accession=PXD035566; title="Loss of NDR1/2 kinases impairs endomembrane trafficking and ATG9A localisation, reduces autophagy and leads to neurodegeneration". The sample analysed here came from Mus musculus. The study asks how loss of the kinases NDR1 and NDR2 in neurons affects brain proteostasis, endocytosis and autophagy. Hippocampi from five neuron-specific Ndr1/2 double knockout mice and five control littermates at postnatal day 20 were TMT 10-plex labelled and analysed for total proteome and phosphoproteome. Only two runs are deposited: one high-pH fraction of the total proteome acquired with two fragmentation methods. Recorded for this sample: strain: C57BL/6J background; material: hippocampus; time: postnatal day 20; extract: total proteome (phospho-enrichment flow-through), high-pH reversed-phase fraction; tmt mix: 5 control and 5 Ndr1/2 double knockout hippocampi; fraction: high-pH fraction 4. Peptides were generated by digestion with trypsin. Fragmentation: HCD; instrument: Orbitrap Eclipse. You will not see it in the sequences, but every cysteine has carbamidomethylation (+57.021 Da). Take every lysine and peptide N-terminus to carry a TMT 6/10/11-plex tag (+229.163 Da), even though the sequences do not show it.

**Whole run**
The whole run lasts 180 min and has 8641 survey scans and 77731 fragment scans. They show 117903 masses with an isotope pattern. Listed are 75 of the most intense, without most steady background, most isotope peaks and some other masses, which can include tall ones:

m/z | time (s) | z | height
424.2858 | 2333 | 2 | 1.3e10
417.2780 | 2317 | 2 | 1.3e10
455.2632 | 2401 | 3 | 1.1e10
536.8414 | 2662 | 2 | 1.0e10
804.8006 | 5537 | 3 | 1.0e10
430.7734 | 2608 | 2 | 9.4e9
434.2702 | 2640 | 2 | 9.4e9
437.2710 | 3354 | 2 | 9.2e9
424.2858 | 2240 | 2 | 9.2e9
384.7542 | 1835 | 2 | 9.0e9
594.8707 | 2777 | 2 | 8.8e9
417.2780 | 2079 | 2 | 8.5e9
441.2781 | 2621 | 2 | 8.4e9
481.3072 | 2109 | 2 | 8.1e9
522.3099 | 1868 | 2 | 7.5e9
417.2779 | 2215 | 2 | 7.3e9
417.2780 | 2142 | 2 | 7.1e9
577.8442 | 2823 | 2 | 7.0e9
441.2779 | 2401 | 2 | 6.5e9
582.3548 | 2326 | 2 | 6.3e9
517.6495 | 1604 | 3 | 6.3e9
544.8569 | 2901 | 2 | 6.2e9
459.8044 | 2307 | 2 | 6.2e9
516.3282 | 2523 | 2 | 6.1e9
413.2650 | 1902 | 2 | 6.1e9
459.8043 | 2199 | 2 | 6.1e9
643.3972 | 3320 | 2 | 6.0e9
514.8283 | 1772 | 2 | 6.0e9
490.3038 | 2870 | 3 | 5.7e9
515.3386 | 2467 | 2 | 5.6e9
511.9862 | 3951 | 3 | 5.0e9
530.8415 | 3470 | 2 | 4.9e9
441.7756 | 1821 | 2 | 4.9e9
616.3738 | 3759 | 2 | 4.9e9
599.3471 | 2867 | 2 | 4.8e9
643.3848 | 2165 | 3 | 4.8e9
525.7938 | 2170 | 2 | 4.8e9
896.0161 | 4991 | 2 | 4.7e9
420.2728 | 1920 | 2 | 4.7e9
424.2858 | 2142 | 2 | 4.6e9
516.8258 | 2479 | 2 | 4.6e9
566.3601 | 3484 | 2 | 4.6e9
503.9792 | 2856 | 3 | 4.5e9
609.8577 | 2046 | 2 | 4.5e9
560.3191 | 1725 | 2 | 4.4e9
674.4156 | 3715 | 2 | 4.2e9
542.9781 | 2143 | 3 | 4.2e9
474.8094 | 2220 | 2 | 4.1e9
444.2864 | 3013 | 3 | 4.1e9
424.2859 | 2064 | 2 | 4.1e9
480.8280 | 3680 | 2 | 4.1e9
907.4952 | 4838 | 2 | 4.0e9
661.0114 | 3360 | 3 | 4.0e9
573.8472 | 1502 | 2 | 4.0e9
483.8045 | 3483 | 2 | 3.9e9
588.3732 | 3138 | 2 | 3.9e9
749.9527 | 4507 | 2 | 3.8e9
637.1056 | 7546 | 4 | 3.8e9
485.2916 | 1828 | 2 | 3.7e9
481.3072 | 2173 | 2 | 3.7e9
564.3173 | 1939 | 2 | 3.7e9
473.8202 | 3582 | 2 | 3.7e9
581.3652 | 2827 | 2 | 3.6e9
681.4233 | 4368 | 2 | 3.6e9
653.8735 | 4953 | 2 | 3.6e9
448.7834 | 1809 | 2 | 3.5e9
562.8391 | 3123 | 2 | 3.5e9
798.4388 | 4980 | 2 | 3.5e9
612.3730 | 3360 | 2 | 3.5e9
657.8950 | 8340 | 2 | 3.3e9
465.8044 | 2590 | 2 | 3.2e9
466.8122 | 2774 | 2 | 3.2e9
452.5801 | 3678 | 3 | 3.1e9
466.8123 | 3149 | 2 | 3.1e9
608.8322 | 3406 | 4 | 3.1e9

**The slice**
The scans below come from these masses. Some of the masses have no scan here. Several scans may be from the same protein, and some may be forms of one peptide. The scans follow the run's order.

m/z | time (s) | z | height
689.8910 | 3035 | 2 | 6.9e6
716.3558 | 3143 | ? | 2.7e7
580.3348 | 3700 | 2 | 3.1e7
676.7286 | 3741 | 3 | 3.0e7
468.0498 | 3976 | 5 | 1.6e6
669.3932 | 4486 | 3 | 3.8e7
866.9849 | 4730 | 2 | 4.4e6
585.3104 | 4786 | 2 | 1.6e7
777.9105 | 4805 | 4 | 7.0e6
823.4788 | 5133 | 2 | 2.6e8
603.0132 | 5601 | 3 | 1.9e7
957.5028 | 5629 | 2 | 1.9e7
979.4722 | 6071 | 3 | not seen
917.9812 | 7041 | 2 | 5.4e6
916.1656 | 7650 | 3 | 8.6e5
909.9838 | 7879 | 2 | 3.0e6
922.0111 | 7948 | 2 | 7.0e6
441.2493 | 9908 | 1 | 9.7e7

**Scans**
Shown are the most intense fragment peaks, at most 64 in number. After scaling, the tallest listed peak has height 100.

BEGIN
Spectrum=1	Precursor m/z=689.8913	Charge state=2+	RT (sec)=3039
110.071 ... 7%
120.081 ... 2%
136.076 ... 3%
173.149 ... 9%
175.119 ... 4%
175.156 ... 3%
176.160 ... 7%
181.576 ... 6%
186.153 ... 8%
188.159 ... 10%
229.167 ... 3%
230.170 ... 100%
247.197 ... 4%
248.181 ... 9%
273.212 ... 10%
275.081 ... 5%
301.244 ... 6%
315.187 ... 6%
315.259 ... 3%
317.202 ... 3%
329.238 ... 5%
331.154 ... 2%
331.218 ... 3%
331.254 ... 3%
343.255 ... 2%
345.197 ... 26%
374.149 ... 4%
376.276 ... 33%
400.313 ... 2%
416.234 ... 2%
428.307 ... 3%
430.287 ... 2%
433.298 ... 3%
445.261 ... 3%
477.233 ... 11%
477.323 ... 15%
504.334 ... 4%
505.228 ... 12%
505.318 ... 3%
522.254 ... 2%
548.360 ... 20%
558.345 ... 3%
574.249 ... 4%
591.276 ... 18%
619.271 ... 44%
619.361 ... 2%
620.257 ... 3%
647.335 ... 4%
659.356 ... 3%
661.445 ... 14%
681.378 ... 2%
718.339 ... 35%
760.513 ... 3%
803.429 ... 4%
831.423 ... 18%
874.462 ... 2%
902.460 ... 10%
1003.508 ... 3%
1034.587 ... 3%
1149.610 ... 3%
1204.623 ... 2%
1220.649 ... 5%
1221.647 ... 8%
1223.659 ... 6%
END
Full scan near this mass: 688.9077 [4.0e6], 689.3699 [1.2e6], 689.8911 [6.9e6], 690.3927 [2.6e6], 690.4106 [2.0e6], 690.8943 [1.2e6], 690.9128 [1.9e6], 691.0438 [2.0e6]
Ranking:
1) DCNVIATK 99%
Source protein: Bridge-like lipid transfer protein family member 3B (Bltp3b, A2RSJ4)
Ions assigned: cleaved tag 230.170 | b_3 619.271 | b_4 718.339 | y_1 376.276 | b_1 345.197 | y_3 548.360 | b_5 831.423 | a_3 591.276 | y_2 477.323 | y_4 661.445 | b_2 505.228 | a_2 477.233 | b_6 902.460 | int CN 275.081 | a_5 803.429 | int CNV 374.149 | y_7 1034.587 | a_1 317.202 | y_5 760.513 | b_7 1003.508 | precursor-NH3^2 681.378 | a_6 874.462

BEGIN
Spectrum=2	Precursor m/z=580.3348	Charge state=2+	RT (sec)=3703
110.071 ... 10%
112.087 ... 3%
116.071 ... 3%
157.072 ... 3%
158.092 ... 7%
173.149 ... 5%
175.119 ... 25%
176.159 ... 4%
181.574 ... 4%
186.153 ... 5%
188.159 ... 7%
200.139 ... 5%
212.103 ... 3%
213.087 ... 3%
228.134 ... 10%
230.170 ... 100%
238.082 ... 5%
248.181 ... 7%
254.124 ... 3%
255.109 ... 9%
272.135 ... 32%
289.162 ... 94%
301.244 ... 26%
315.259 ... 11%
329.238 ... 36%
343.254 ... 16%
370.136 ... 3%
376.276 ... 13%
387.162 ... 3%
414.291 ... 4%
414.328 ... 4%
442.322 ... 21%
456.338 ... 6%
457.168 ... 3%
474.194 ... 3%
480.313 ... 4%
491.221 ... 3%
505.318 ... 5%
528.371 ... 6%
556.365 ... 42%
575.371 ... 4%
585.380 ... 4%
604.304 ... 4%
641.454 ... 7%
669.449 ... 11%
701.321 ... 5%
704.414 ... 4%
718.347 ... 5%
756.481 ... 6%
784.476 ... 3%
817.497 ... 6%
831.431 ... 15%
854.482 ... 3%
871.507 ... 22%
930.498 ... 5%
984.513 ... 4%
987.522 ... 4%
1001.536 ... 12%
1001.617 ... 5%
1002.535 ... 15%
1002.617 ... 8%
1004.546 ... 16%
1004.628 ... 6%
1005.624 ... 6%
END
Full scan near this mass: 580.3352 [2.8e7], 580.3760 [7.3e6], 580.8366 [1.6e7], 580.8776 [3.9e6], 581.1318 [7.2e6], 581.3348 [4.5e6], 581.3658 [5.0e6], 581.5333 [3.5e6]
Ranking:
1) VLNLSDNR 70%
2) VINLSDNR 25%
These differ only by I and L, which have the same mass.
Source protein: Leucine-rich repeat-containing protein 7 (Lrrc7, Q80TE7) (or a close relative)
Ions assigned, assuming the first: cleaved tag 230.170 | y_2 289.162 | b_3 556.365 | b_1 329.238 | y_2-NH3 272.135 | a_1 301.244 | y_1 175.119 | b_6 871.507 | b_2 442.322 | y_7 831.431 | b_4 669.449 | int LN 228.134 | y_1-NH3 158.092 | a_4 641.454 | b_5 756.481 | a_3 528.371 | y_6 718.347 | y_6-NH3 701.321 | int LN-CO 200.139 | a_2 414.328 | y_5 604.304 | immonium R-NH3 112.087 | y_4 491.221 | y_4-NH3 474.194 | y_3-NH3 387.162 | b_6-NH3 854.482

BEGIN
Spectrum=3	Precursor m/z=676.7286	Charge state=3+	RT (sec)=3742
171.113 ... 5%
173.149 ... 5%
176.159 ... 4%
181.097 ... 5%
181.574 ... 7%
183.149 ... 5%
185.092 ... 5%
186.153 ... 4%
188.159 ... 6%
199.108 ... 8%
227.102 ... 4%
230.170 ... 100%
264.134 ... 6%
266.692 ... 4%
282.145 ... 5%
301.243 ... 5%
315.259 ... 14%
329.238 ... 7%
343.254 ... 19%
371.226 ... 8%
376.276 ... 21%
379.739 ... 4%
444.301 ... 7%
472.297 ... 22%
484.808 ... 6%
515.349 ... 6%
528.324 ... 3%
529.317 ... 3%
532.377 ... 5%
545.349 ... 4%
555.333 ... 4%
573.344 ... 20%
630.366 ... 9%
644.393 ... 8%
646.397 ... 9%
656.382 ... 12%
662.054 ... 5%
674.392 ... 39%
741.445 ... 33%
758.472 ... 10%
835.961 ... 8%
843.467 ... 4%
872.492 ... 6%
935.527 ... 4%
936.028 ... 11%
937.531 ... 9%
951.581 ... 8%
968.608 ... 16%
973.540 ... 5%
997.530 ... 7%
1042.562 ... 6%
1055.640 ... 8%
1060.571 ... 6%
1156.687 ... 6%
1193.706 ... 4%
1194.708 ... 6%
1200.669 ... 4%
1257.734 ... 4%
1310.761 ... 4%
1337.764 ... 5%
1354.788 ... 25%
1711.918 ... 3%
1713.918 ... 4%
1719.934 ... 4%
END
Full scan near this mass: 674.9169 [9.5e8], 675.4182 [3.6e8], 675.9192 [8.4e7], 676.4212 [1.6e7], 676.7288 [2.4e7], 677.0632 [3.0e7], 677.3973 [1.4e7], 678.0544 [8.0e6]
Ranking:
1) LETTPTTSPLPERK 99%
Source protein: Leucine-rich repeat-containing protein 7 (Lrrc7, Q80TE7)
Ions assigned: cleaved tag 230.170 | b_4 674.392 | y_4-NH3 741.445 | y_10 1354.788 | b_2 472.297 | y_1 376.276 | b_3 573.344 | b_1 343.254 | y_6 968.608 | a_1 315.259 | b_4-H2O 656.382 | y_4 758.472 | a_4 646.397 | y_7 1055.640 | y_6-NH3 951.581 | int TP 199.108 | y_4-NH3^2 371.226 | y_3-NH3 644.393 | a_2 444.301 | b_8-H2O 1042.562 | y_2-NH3 515.349 | b_6 872.492 | b_8 1060.571 | y_6^2 484.808 | y_8 1156.687 | int SP 185.092 | y_2 532.377 | y_10-NH3 1337.764 | b_7 973.540 | int TP-CO 171.113 | int TP-H2O 181.097 | y_9 1257.734 | y_2^2 266.692 | a_3 545.349 | y_4^2 379.739 | y_13^2 843.467 | b_3-H2O 555.333 | int PE 227.102 | y_7^2 528.324

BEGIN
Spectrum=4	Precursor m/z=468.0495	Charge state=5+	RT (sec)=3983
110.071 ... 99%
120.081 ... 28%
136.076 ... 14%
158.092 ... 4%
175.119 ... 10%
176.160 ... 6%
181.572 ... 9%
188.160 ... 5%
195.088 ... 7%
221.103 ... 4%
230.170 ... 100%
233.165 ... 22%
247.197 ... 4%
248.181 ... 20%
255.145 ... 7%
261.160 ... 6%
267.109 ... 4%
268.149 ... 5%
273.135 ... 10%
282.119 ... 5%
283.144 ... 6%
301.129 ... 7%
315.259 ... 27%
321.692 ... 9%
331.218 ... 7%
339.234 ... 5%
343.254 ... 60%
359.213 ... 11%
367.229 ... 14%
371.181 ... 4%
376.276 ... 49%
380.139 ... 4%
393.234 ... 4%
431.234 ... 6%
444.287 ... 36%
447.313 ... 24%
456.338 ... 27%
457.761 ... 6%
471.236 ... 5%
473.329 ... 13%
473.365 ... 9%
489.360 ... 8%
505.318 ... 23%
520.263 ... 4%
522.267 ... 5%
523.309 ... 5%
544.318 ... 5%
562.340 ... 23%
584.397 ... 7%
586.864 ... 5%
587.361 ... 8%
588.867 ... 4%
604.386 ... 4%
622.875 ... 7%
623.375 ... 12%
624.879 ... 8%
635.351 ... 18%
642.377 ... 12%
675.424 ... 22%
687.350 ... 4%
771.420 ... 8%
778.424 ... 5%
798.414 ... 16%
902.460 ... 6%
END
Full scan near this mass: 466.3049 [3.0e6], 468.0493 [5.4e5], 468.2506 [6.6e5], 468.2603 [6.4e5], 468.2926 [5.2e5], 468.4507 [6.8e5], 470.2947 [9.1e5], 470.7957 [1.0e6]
Ranking:
1) ILQAN(+0.98)GHSFVHMEHEK 90%
Source protein: Leucine-rich repeat-containing protein 7 (Lrrc7, Q80TE7)
Ions assigned: cleaved tag 230.170 | immonium H 110.071 | b_1 343.254 | y_1 376.276 | immonium F 120.081 | a_1 315.259 | b_2 456.338 | y_2 505.318 | y_3 642.377 | y_3^2 321.692 | y_4 771.420 | b_3 584.397 | y_5 902.460 | int GHS 282.119 | int HSFV 471.236 | y_6^2 520.263

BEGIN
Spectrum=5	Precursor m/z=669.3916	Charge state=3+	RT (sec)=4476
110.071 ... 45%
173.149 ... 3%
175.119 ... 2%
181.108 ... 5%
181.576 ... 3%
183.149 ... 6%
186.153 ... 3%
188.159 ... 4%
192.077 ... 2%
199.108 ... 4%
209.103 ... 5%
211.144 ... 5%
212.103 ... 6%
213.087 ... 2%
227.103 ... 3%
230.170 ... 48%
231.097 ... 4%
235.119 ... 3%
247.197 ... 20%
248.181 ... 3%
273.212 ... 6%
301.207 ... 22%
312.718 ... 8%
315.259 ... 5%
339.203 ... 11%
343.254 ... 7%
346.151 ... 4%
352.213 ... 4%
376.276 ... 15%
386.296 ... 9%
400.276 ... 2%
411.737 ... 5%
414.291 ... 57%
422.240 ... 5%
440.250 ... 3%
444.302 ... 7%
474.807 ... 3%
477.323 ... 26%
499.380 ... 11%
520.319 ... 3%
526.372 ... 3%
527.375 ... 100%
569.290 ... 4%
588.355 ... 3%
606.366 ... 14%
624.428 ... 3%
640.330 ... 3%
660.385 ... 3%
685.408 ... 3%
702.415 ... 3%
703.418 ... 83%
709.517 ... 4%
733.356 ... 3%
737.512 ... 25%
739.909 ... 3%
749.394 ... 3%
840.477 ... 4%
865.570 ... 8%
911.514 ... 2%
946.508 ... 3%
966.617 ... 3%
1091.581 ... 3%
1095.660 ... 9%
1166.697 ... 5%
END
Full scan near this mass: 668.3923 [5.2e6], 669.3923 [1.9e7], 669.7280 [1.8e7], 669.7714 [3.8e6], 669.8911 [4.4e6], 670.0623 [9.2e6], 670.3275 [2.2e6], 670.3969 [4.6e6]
Ranking:
1) ALIPLQTEAHPETK 99%
Source protein: Leucine-rich repeat-containing protein 7 (Lrrc7, Q80TE7)
Ions assigned: b_3 527.375 | y_4 703.418 | b_2 414.291 | cleaved tag 230.170 | immonium H 110.071 | y_2 477.323 | b_5 737.512 | b_1 301.207 | y_1 376.276 | y_3 606.366 | int PLQ 339.203 | a_3 499.380 | b_8 1095.660 | a_2 386.296 | b_6 865.570 | int IP-CO 183.149 | a_1 273.212 | b_9 1166.697 | int IP 211.144 | int AH-CO 181.108 | int AH 209.103 | y_5-H2O^2 411.737 | y_5 840.477 | a_5 709.517 | y_4^2 352.213 | int PLQTE 569.290 | int PE-CO 199.108 | int TE 231.097 | b_4 624.428 | y_3-H2O 588.355 | int HP 235.119 | int PE 227.103 | b_7 966.617 | y_4-H2O 685.408 | int PLQT 440.250 | int PLQTEA 640.330 | int TE-H2O 213.087 | y_6 911.514

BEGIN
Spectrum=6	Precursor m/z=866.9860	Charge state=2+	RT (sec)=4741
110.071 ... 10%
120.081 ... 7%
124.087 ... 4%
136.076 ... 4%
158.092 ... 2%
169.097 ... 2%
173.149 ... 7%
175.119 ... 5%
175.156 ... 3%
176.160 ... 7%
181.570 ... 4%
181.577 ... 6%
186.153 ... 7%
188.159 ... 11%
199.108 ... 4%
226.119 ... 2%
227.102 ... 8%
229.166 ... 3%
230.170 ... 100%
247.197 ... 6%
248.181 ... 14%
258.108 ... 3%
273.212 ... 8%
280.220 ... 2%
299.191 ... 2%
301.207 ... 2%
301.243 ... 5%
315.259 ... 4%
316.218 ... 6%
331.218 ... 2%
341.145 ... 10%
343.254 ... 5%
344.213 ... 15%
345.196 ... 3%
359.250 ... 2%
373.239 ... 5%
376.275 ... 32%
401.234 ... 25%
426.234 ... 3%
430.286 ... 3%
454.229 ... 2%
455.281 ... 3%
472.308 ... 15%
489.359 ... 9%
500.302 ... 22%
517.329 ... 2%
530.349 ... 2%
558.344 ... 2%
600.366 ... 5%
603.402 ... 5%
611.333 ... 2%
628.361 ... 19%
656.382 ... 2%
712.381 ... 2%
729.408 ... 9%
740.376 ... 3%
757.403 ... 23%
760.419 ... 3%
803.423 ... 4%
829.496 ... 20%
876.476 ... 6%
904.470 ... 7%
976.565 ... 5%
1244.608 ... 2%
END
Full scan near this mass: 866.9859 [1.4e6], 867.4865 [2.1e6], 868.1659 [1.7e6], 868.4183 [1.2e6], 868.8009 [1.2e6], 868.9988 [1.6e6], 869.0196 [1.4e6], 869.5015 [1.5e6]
Ranking:
1) NGVQEFPENIK 99%
Source protein: Leucine-rich repeat-containing protein 7 (Lrrc7, Q80TE7)
Ions assigned: cleaved tag 230.170 | y_1 376.275 | b_2 401.234 | b_5 757.403 | b_3 500.302 | y_5 829.496 | b_4 628.361 | a_3 472.308 | b_1 344.213 | int PEN 341.145 | a_5 729.408 | y_2 489.359 | int PE 227.102 | b_6 904.470 | immonium F 120.081 | a_6 876.476 | a_1 316.218 | y_6 976.565 | a_4 600.366 | y_3 603.402 | a_2 373.239 | int PE-CO 199.108 | int QE 258.108 | b_5-NH3 740.376 | int PENI 454.229 | b_9 1244.608 | y_1-NH3 359.250 | b_4-NH3 611.333

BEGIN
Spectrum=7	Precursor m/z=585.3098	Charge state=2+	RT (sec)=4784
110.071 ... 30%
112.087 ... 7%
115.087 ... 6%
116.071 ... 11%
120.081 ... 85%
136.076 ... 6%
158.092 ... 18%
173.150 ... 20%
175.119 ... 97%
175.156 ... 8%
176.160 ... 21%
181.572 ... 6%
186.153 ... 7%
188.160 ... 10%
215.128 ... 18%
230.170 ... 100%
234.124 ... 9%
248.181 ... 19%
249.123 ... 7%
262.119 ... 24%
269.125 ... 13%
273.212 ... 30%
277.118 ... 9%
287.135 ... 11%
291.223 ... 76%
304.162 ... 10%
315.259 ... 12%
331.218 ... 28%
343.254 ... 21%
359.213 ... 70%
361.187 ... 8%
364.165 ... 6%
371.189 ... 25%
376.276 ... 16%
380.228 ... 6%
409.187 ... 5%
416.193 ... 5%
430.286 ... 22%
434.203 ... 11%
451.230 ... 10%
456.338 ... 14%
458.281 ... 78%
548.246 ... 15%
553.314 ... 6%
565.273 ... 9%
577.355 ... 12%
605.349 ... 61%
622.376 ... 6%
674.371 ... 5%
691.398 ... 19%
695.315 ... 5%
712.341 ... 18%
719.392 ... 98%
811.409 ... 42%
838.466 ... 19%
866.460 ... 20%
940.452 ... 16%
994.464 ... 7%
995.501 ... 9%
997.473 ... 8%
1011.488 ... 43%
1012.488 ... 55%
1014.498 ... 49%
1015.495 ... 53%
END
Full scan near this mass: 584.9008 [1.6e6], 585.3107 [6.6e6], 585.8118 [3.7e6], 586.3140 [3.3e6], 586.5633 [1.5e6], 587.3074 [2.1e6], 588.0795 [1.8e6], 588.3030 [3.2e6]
Ranking:
1) EVFNFER 99%
Source protein: Leucine-rich repeat-containing protein 7 (Lrrc7, Q80TE7)
Ions assigned: cleaved tag 230.170 | b_4 719.392 | y_1 175.119 | immonium F 120.081 | b_2 458.281 | b_1 359.213 | b_3 605.349 | y_6 811.409 | a_1 331.218 | int FN 262.119 | a_2 430.286 | b_5 866.460 | a_4 691.398 | a_5 838.466 | y_1-NH3 158.092 | y_5 712.341 | y_4-NH3 548.246 | a_3 577.355 | y_2-NH3 287.135 | y_3-NH3 434.203 | y_3 451.230 | y_2 304.162 | b_6 995.501 | y_4 565.273 | int FN-CO 234.124 | int FE 277.118 | int VFN 361.187 | immonium R-NH3 112.087 | int FE-CO 249.123 | y_5-NH3 695.315 | int FNF 409.187

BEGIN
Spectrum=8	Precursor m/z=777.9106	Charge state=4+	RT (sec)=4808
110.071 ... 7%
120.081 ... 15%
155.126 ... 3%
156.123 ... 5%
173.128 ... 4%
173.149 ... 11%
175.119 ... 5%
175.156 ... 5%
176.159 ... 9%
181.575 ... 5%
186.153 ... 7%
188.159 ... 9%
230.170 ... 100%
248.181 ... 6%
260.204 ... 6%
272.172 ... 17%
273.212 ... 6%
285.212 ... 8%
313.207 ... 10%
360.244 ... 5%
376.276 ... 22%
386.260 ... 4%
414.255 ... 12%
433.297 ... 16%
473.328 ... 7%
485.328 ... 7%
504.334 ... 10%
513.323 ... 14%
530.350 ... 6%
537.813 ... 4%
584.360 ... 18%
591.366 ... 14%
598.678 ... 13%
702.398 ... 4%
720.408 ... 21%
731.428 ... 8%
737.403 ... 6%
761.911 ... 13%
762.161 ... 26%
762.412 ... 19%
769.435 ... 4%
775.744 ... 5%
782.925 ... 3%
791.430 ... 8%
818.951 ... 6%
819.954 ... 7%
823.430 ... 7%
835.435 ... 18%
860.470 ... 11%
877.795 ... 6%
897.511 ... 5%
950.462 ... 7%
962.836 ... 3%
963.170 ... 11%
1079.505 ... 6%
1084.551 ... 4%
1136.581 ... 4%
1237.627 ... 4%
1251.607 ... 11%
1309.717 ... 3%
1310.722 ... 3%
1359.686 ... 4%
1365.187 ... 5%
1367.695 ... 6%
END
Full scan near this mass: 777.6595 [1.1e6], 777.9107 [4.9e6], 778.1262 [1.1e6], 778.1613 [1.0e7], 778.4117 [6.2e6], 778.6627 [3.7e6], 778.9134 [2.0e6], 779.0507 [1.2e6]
Ranking:
1) M(+15.99)TVAFEFEDKKEDDESAGK 99%
Source protein: Leucine-rich repeat-containing protein 7 (Lrrc7, Q80TE7)
Ions assigned: cleaved tag 230.170 | precursor-CH4SO^4 13C 762.161 | y_1 376.276 | y_5 720.408 | precursor-CH4SO^4 13C2 762.412 | b_4-CH4SO 584.360 | y_6 835.435 | y_2 433.297 | immonium F 120.081 | y_4 591.366 | b_3-CH4SO 513.323 | precursor-CH4SO^4 761.911 | y_10^3 598.678 | b_2-CH4SO 414.255 | b_9-CH4SO 1251.607 | b_6-CH4SO 860.470 | y_3 504.334 | b_5-CH4SO 731.428 | y_7 950.462 | y_17^3 877.795 | y_8 1079.505 | y_10^2 897.511 | b_8-CH4SO 1136.581 | y_5-H2O 702.398

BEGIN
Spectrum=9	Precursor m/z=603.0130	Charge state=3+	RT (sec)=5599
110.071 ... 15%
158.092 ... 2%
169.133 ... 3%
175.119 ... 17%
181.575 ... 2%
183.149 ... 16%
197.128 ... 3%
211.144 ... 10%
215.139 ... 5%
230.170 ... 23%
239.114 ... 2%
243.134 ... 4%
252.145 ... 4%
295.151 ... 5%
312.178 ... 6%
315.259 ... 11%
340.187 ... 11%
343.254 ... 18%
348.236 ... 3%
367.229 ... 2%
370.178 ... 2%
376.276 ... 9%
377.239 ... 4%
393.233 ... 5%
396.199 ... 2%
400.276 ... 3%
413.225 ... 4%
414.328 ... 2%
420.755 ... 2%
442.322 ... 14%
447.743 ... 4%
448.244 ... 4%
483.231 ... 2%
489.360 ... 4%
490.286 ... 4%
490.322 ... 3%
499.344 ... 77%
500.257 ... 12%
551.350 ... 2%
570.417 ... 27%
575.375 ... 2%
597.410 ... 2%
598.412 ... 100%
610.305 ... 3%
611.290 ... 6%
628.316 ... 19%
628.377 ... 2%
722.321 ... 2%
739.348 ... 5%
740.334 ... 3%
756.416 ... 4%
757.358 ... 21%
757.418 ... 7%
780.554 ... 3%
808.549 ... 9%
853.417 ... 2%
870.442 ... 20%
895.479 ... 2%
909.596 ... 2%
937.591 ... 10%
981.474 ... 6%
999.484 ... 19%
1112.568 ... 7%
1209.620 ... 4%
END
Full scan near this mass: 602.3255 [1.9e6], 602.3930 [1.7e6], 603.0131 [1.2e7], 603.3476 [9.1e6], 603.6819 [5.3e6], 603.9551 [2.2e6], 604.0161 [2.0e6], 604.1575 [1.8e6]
Ranking:
1) IVGVPLELEQSTHR 99%
Source protein: Leucine-rich repeat-containing protein 7 (Lrrc7, Q80TE7)
Ions assigned: b_4 598.412 | b_3 499.344 | a_4 570.417 | cleaved tag 230.170 | y_6 757.358 | y_7 870.442 | y_5 628.316 | y_8 999.484 | b_1 343.254 | y_1 175.119 | int PL-CO 183.149 | immonium H 110.071 | b_2 442.322 | y_4 500.257 | int PLE 340.187 | a_1 315.259 | int PL 211.144 | b_7 937.591 | b_6 808.549 | y_9 1112.568 | y_8-H2O 981.474 | y_5-NH3 611.290 | y_2 312.178 | y_2-NH3 295.151 | int LE-CO 215.139 | y_6-H2O 739.348 | y_3 413.225 | int LE 243.134 | y_10 1209.620 | int VP-CO 169.133 | int VP 197.128 | y_5-H2O 610.305 | a_6 780.554 | y_6-NH3 740.334 | y_7-NH3 853.417 | a_2 414.328 | y_1-NH3 158.092 | int TH 239.114 | y_4-NH3 483.231 | a_7 909.596 | y_6-H2O^2 370.178 | y_3-NH3 396.199

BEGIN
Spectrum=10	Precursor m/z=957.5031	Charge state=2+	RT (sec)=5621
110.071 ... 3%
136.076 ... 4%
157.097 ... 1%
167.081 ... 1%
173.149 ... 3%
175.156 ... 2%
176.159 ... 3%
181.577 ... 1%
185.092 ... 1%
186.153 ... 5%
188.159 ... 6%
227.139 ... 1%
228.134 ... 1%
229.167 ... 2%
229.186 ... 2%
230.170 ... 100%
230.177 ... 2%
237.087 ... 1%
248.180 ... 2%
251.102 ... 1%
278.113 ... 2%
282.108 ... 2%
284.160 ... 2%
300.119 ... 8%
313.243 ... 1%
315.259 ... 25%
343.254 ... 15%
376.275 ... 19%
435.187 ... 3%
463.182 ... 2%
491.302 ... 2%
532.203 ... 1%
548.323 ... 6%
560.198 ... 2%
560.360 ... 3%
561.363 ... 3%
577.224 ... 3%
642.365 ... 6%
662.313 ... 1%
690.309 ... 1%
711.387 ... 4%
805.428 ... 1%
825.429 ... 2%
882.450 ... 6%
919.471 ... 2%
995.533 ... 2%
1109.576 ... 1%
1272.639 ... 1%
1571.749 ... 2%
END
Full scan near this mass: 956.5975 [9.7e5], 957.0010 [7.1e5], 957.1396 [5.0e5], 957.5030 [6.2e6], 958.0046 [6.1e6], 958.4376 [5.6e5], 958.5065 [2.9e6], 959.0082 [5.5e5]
Ranking:
1) IPSDYNLGNYGDK 99%
Source protein: Leucine-rich repeat-containing protein 7 (Lrrc7, Q80TE7)
Ions assigned: cleaved tag 230.170 | a_1 315.259 | y_1 376.275 | b_1 343.254 | int PSD 300.119 | b_4 642.365 | y_6 882.450 | y_3 548.323 | y_4 711.387 | immonium Y 136.076 | int PSDYN 577.224 | b_6 919.471 | int PSD-H2O 282.108 | y_7 995.533 | y_2 491.302 | int PSDY 463.182 | y_5 825.429 | y_12 1571.749 | y_9 1272.639 | y_8 1109.576 | int PSDYNL 690.309 | b_5 805.428

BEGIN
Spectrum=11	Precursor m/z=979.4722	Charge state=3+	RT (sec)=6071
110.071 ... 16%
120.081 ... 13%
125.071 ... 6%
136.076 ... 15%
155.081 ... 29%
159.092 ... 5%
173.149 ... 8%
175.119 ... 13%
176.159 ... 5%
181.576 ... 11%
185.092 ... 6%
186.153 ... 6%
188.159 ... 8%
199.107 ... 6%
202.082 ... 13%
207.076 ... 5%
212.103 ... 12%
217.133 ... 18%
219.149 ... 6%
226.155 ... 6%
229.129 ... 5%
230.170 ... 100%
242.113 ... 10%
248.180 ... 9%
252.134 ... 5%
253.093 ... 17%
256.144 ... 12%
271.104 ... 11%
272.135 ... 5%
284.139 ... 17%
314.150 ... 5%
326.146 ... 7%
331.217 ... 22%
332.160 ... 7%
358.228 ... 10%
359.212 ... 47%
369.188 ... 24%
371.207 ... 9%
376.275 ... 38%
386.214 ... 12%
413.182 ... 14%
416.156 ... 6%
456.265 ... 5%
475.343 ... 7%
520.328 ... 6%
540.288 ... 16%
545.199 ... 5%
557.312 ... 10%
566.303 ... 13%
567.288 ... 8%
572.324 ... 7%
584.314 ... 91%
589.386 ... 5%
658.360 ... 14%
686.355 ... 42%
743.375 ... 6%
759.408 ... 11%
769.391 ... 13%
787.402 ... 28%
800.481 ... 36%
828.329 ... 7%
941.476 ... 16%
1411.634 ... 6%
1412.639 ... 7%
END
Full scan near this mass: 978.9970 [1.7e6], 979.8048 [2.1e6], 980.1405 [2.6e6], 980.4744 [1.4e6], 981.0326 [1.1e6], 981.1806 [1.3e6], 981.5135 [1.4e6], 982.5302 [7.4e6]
Ranking:
1) EPTETPGPFSPGVPWEYHDPTPNR 90%
Source protein: Leucine-rich repeat-containing protein 7 (Lrrc7, Q80TE7)
Ions assigned: cleaved tag 230.170 | y_5 584.314 | b_1 359.212 | b_4 686.355 | int PG 155.081 | b_5 787.402 | y_3-NH3 369.188 | a_1 331.217 | int PW 284.139 | int HD 253.093 | immonium H 110.071 | b_7 941.476 | immonium Y 136.076 | int PWE 413.182 | a_4 658.360 | b_5-H2O 769.391 | immonium F 120.081 | y_1 175.119 | y_5-H2O 566.303 | int PW-CO 256.144 | int PN 212.103 | y_3 386.214 | a_5 759.408 | b_3 557.312 | int SPG 242.113 | y_5-NH3 567.288 | int PFS 332.160 | y_11 13C 1412.639 | int PWEYHD 828.329 | int YHD 416.156 | int PT 199.107 | y_11 1411.634 | int SP 185.092 | b_2 456.265 | y_2-NH3 272.135 | int EYHD 545.199 | int PGP 252.134 | int PFS-H2O 314.150 | immonium W 159.092

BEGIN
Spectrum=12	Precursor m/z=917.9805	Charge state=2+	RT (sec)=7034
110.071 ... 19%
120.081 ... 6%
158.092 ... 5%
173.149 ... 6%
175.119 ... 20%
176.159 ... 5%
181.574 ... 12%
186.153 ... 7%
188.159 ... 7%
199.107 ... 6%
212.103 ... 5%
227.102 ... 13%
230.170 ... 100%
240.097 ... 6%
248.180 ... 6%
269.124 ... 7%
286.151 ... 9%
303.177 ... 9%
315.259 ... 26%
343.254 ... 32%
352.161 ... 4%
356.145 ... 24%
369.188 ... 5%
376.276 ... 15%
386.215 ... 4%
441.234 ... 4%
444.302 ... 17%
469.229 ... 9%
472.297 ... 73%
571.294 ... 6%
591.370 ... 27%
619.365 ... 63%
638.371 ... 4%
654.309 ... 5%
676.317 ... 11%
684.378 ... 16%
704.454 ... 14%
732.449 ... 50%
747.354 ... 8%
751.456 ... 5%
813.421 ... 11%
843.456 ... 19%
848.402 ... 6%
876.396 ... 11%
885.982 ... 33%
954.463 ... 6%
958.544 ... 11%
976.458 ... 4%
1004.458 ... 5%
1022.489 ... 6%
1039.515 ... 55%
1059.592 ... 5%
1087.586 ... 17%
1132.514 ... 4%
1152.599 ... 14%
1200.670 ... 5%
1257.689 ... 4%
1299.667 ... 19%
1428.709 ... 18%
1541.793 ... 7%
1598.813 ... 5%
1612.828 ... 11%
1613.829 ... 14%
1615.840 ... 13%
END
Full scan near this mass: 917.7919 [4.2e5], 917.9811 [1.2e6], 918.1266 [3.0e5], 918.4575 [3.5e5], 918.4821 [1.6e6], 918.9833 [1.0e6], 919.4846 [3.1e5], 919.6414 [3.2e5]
Ranking:
1) LEFLPEEIGQM(+15.99)QR 99%
Source protein: Leucine-rich repeat-containing protein 7 (Lrrc7, Q80TE7)
Ions assigned: cleaved tag 230.170 | b_2 472.297 | b_3 619.365 | y_9-CH4SO 1039.515 | b_4 732.449 | precursor-CH4SO^2 885.982 | b_1 343.254 | a_3 591.370 | a_1 315.259 | int PEE 356.145 | y_1 175.119 | y_11-CH4SO 1299.667 | y_12-CH4SO 1428.709 | a_2 444.302 | b_7 1087.586 | y_6-CH4SO 684.378 | y_10-CH4SO 1152.599 | a_4 704.454 | y_7-CH4SO 813.421 | b_6 958.544 | y_2-NH3 286.151 | y_2 303.177 | int LPEE 469.229 | immonium F 120.081 | y_5-CH4SO 571.294 | y_1-NH3 158.092 | a_7 1059.592 | b_8 1200.670 | int PEEIGQ 654.309 | y_3-CH4SO 386.215 | b_9 1257.689

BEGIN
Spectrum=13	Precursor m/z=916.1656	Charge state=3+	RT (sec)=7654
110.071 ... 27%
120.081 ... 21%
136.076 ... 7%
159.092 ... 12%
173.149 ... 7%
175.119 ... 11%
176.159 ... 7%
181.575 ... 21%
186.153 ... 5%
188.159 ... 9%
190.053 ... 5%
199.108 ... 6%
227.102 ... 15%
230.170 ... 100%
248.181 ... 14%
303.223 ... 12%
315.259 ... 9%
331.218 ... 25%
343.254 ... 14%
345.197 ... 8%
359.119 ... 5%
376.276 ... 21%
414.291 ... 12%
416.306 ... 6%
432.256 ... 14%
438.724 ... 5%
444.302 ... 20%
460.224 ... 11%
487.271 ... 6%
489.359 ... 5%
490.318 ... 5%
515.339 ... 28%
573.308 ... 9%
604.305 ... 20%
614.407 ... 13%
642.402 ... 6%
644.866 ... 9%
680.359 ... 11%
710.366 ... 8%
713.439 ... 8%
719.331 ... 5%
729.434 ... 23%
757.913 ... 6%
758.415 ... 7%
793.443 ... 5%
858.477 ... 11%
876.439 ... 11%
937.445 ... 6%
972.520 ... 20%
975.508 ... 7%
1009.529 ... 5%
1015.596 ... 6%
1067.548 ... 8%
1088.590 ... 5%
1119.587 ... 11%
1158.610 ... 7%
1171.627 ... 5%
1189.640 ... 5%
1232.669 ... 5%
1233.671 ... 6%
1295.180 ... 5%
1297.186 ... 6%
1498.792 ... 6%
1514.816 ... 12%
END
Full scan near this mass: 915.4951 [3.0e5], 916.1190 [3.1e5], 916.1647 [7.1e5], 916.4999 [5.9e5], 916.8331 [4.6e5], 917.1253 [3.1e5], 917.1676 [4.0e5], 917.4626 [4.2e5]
Ranking:
1) TLAVDENFLPELPREIGSCK 99%
Source protein: Leucine-rich repeat-containing protein 7 (Lrrc7, Q80TE7)
Ions assigned: cleaved tag 230.170 | b_3 515.339 | b_1 331.218 | b_5 729.434 | immonium F 120.081 | y_1 376.276 | b_7 972.520 | b_2 444.302 | b_4 614.407 | y_11 1514.816 | a_1 303.223 | b_8 1119.587 | y_4 680.359 | b_6 858.477 | y_9^2 644.866 | y_11^2 13C 758.415 | y_8-NH3 1158.610 | y_11^2 757.913 | b_9 13C 1233.671 | a_2 416.306 | y_5 793.443 | y_15^2 1009.529 | int DEN 359.119 | b_9 1232.669
Looks chimeric with: DAAFQNVLTHVCLD, 2+, precursor 916.46. Ions: b_3 487.271 | b_6 876.439 | b_7 975.508 | b_8 1088.590 | b_9 1189.640

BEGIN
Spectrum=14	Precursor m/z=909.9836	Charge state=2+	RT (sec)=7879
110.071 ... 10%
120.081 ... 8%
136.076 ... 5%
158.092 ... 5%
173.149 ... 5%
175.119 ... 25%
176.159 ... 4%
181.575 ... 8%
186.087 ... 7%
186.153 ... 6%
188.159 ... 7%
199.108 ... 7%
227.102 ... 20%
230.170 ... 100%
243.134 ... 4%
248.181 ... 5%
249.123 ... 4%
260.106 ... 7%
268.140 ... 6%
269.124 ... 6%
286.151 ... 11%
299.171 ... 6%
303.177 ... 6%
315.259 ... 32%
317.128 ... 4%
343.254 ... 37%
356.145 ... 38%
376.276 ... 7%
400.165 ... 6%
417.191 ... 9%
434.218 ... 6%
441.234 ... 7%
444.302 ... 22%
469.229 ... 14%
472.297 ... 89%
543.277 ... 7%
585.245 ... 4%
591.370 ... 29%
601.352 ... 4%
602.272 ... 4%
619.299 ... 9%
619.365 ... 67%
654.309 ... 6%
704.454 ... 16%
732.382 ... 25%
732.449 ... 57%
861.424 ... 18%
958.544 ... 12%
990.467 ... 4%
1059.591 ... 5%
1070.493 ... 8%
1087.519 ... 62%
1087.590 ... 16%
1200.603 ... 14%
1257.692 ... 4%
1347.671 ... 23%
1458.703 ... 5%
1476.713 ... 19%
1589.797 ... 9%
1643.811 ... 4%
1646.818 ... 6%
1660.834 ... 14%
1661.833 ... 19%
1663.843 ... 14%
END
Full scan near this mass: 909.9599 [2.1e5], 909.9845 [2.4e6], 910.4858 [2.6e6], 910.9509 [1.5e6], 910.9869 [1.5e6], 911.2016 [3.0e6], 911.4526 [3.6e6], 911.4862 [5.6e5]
Relative to scan 12, this peptide measures about 15.99 Da lighter. Recurring here: scan 12's b_2, b_3, b_4, b_6, b_7, b_9, y_1 and y_2.
Ranking:
1) LEFLPEEIGQMQR 99%
Source protein: Leucine-rich repeat-containing protein 7 (Lrrc7, Q80TE7)
Ions assigned: cleaved tag 230.170 | b_2 472.297 | b_3 619.365 | y_9 1087.519 | b_4 732.449 | int PEE 356.145 | b_1 343.254 | a_1 315.259 | a_3 591.370 | y_1 175.119 | y_6 732.382 | y_11 1347.671 | a_2 444.302 | int PE 227.102 | y_12 1476.713 | y_7 861.424 | b_7 1087.590 | a_4 704.454 | int LPEE 469.229 | y_10 1200.603 | b_6 958.544 | y_2-NH3 286.151 | y_3-NH3 417.191 | y_5 619.299 | y_9-NH3 1070.493 | immonium F 120.081 | int GQ 186.087 | int QM 260.106 | int PE-CO 199.108 | int PEEIGQ 654.309 | int IGQ 299.171 | y_2 303.177 | y_3 434.218 | a_7 1059.591 | y_1-NH3 158.092 | y_12-H2O 1458.703 | y_8 990.467 | b_3-H2O 601.352 | y_5-NH3 602.272 | b_9 1257.692 | int EI 243.134 | int GQM 317.128

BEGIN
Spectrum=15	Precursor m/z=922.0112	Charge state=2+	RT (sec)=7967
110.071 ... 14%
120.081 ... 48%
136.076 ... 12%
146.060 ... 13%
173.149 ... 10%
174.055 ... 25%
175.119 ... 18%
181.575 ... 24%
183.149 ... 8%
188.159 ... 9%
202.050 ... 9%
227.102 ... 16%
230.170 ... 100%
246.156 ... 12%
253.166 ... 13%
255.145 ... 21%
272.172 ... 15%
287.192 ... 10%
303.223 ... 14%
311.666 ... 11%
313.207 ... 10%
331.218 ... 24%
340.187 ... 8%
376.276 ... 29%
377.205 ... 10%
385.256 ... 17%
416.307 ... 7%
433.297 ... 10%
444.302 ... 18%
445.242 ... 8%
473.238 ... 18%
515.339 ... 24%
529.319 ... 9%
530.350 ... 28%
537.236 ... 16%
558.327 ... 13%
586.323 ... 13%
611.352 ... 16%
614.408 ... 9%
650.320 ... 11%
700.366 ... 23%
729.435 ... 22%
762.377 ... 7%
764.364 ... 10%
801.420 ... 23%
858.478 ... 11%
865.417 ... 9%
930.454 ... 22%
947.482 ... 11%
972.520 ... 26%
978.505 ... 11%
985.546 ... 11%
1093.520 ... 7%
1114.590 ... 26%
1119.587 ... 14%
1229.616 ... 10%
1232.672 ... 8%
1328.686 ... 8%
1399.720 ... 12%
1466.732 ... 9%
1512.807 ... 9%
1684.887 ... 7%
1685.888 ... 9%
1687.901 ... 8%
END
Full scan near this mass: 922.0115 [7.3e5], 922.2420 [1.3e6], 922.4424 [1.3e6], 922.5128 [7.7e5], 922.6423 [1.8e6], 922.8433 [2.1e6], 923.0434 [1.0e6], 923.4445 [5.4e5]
Compared with scan 13, this peptide measures about 903.47 Da lighter. The peaks in common include scan 13's b_2, b_3, b_4, b_5, b_6, b_7, b_8 and b_9. Moved by the same mass: that scan's y_11 to 611.352 (y_5 here).
Ranking:
1) TLAVDENFLPELPR 99%
Source protein: Leucine-rich repeat-containing protein 7 (Lrrc7, Q80TE7)
Ions assigned: cleaved tag 230.170 | immonium F 120.081 | y_9 1114.590 | b_7 972.520 | b_3 515.339 | b_1 331.218 | y_12^2 700.366 | b_5 729.435 | y_2-NH3 255.145 | b_2 444.302 | y_1 175.119 | y_3 385.256 | int PE 227.102 | y_5 611.352 | y_2 272.172 | a_1 303.223 | b_8 1119.587 | y_12 1399.720 | b_6 858.478 | y_8 985.546 | y_10 1229.616 | b_4 614.408 | y_13 1512.807 | int LPE 340.187 | y_11 1328.686 | b_9 1232.672 | a_2 416.307

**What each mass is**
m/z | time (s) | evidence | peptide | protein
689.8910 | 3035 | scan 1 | DCNVIATK | Bltp3b
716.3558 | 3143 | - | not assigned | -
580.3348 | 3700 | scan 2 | VLNLSDNR (I or L uncertain) | Lrrc7 (or a close relative)
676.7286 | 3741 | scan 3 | LETTPTTSPLPERK | Lrrc7
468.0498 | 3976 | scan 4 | ILQAN(+0.98)GHSFVHMEHEK | Lrrc7
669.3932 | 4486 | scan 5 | ALIPLQTEAHPETK | Lrrc7
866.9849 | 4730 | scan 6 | NGVQEFPENIK | Lrrc7
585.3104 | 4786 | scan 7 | EVFNFER | Lrrc7
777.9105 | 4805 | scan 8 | M(+15.99)TVAFEFEDKKEDDESAGK | Lrrc7
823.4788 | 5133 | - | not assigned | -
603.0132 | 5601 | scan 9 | IVGVPLELEQSTHR | Lrrc7
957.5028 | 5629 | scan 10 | IPSDYNLGNYGDK | Lrrc7
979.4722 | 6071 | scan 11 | EPTETPGPFSPGVPWEYHDPTPNR | Lrrc7
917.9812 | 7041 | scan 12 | LEFLPEEIGQM(+15.99)QR | Lrrc7
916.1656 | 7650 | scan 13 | TLAVDENFLPELPREIGSCK | Lrrc7
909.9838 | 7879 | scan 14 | LEFLPEEIGQMQR | Lrrc7
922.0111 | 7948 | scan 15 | TLAVDENFLPELPR | Lrrc7
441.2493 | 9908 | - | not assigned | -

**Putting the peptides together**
- Scans 2, 3, 4, 5, 6, 7, 8, 9, 10, 11, 12, 13, 14 and 15: 13 peptides of Leucine-rich repeat-containing protein 7 (Lrrc7, Q80TE7). These scans cover residues 40-46, 102-112, 326-345, 357-369, 372-379, 405-418, 457-475, 816-829, 862-875, 880-903, 1231-1243 and 1453-1468 of its 1490 residues. 1 of the peptides could also come from a close relative.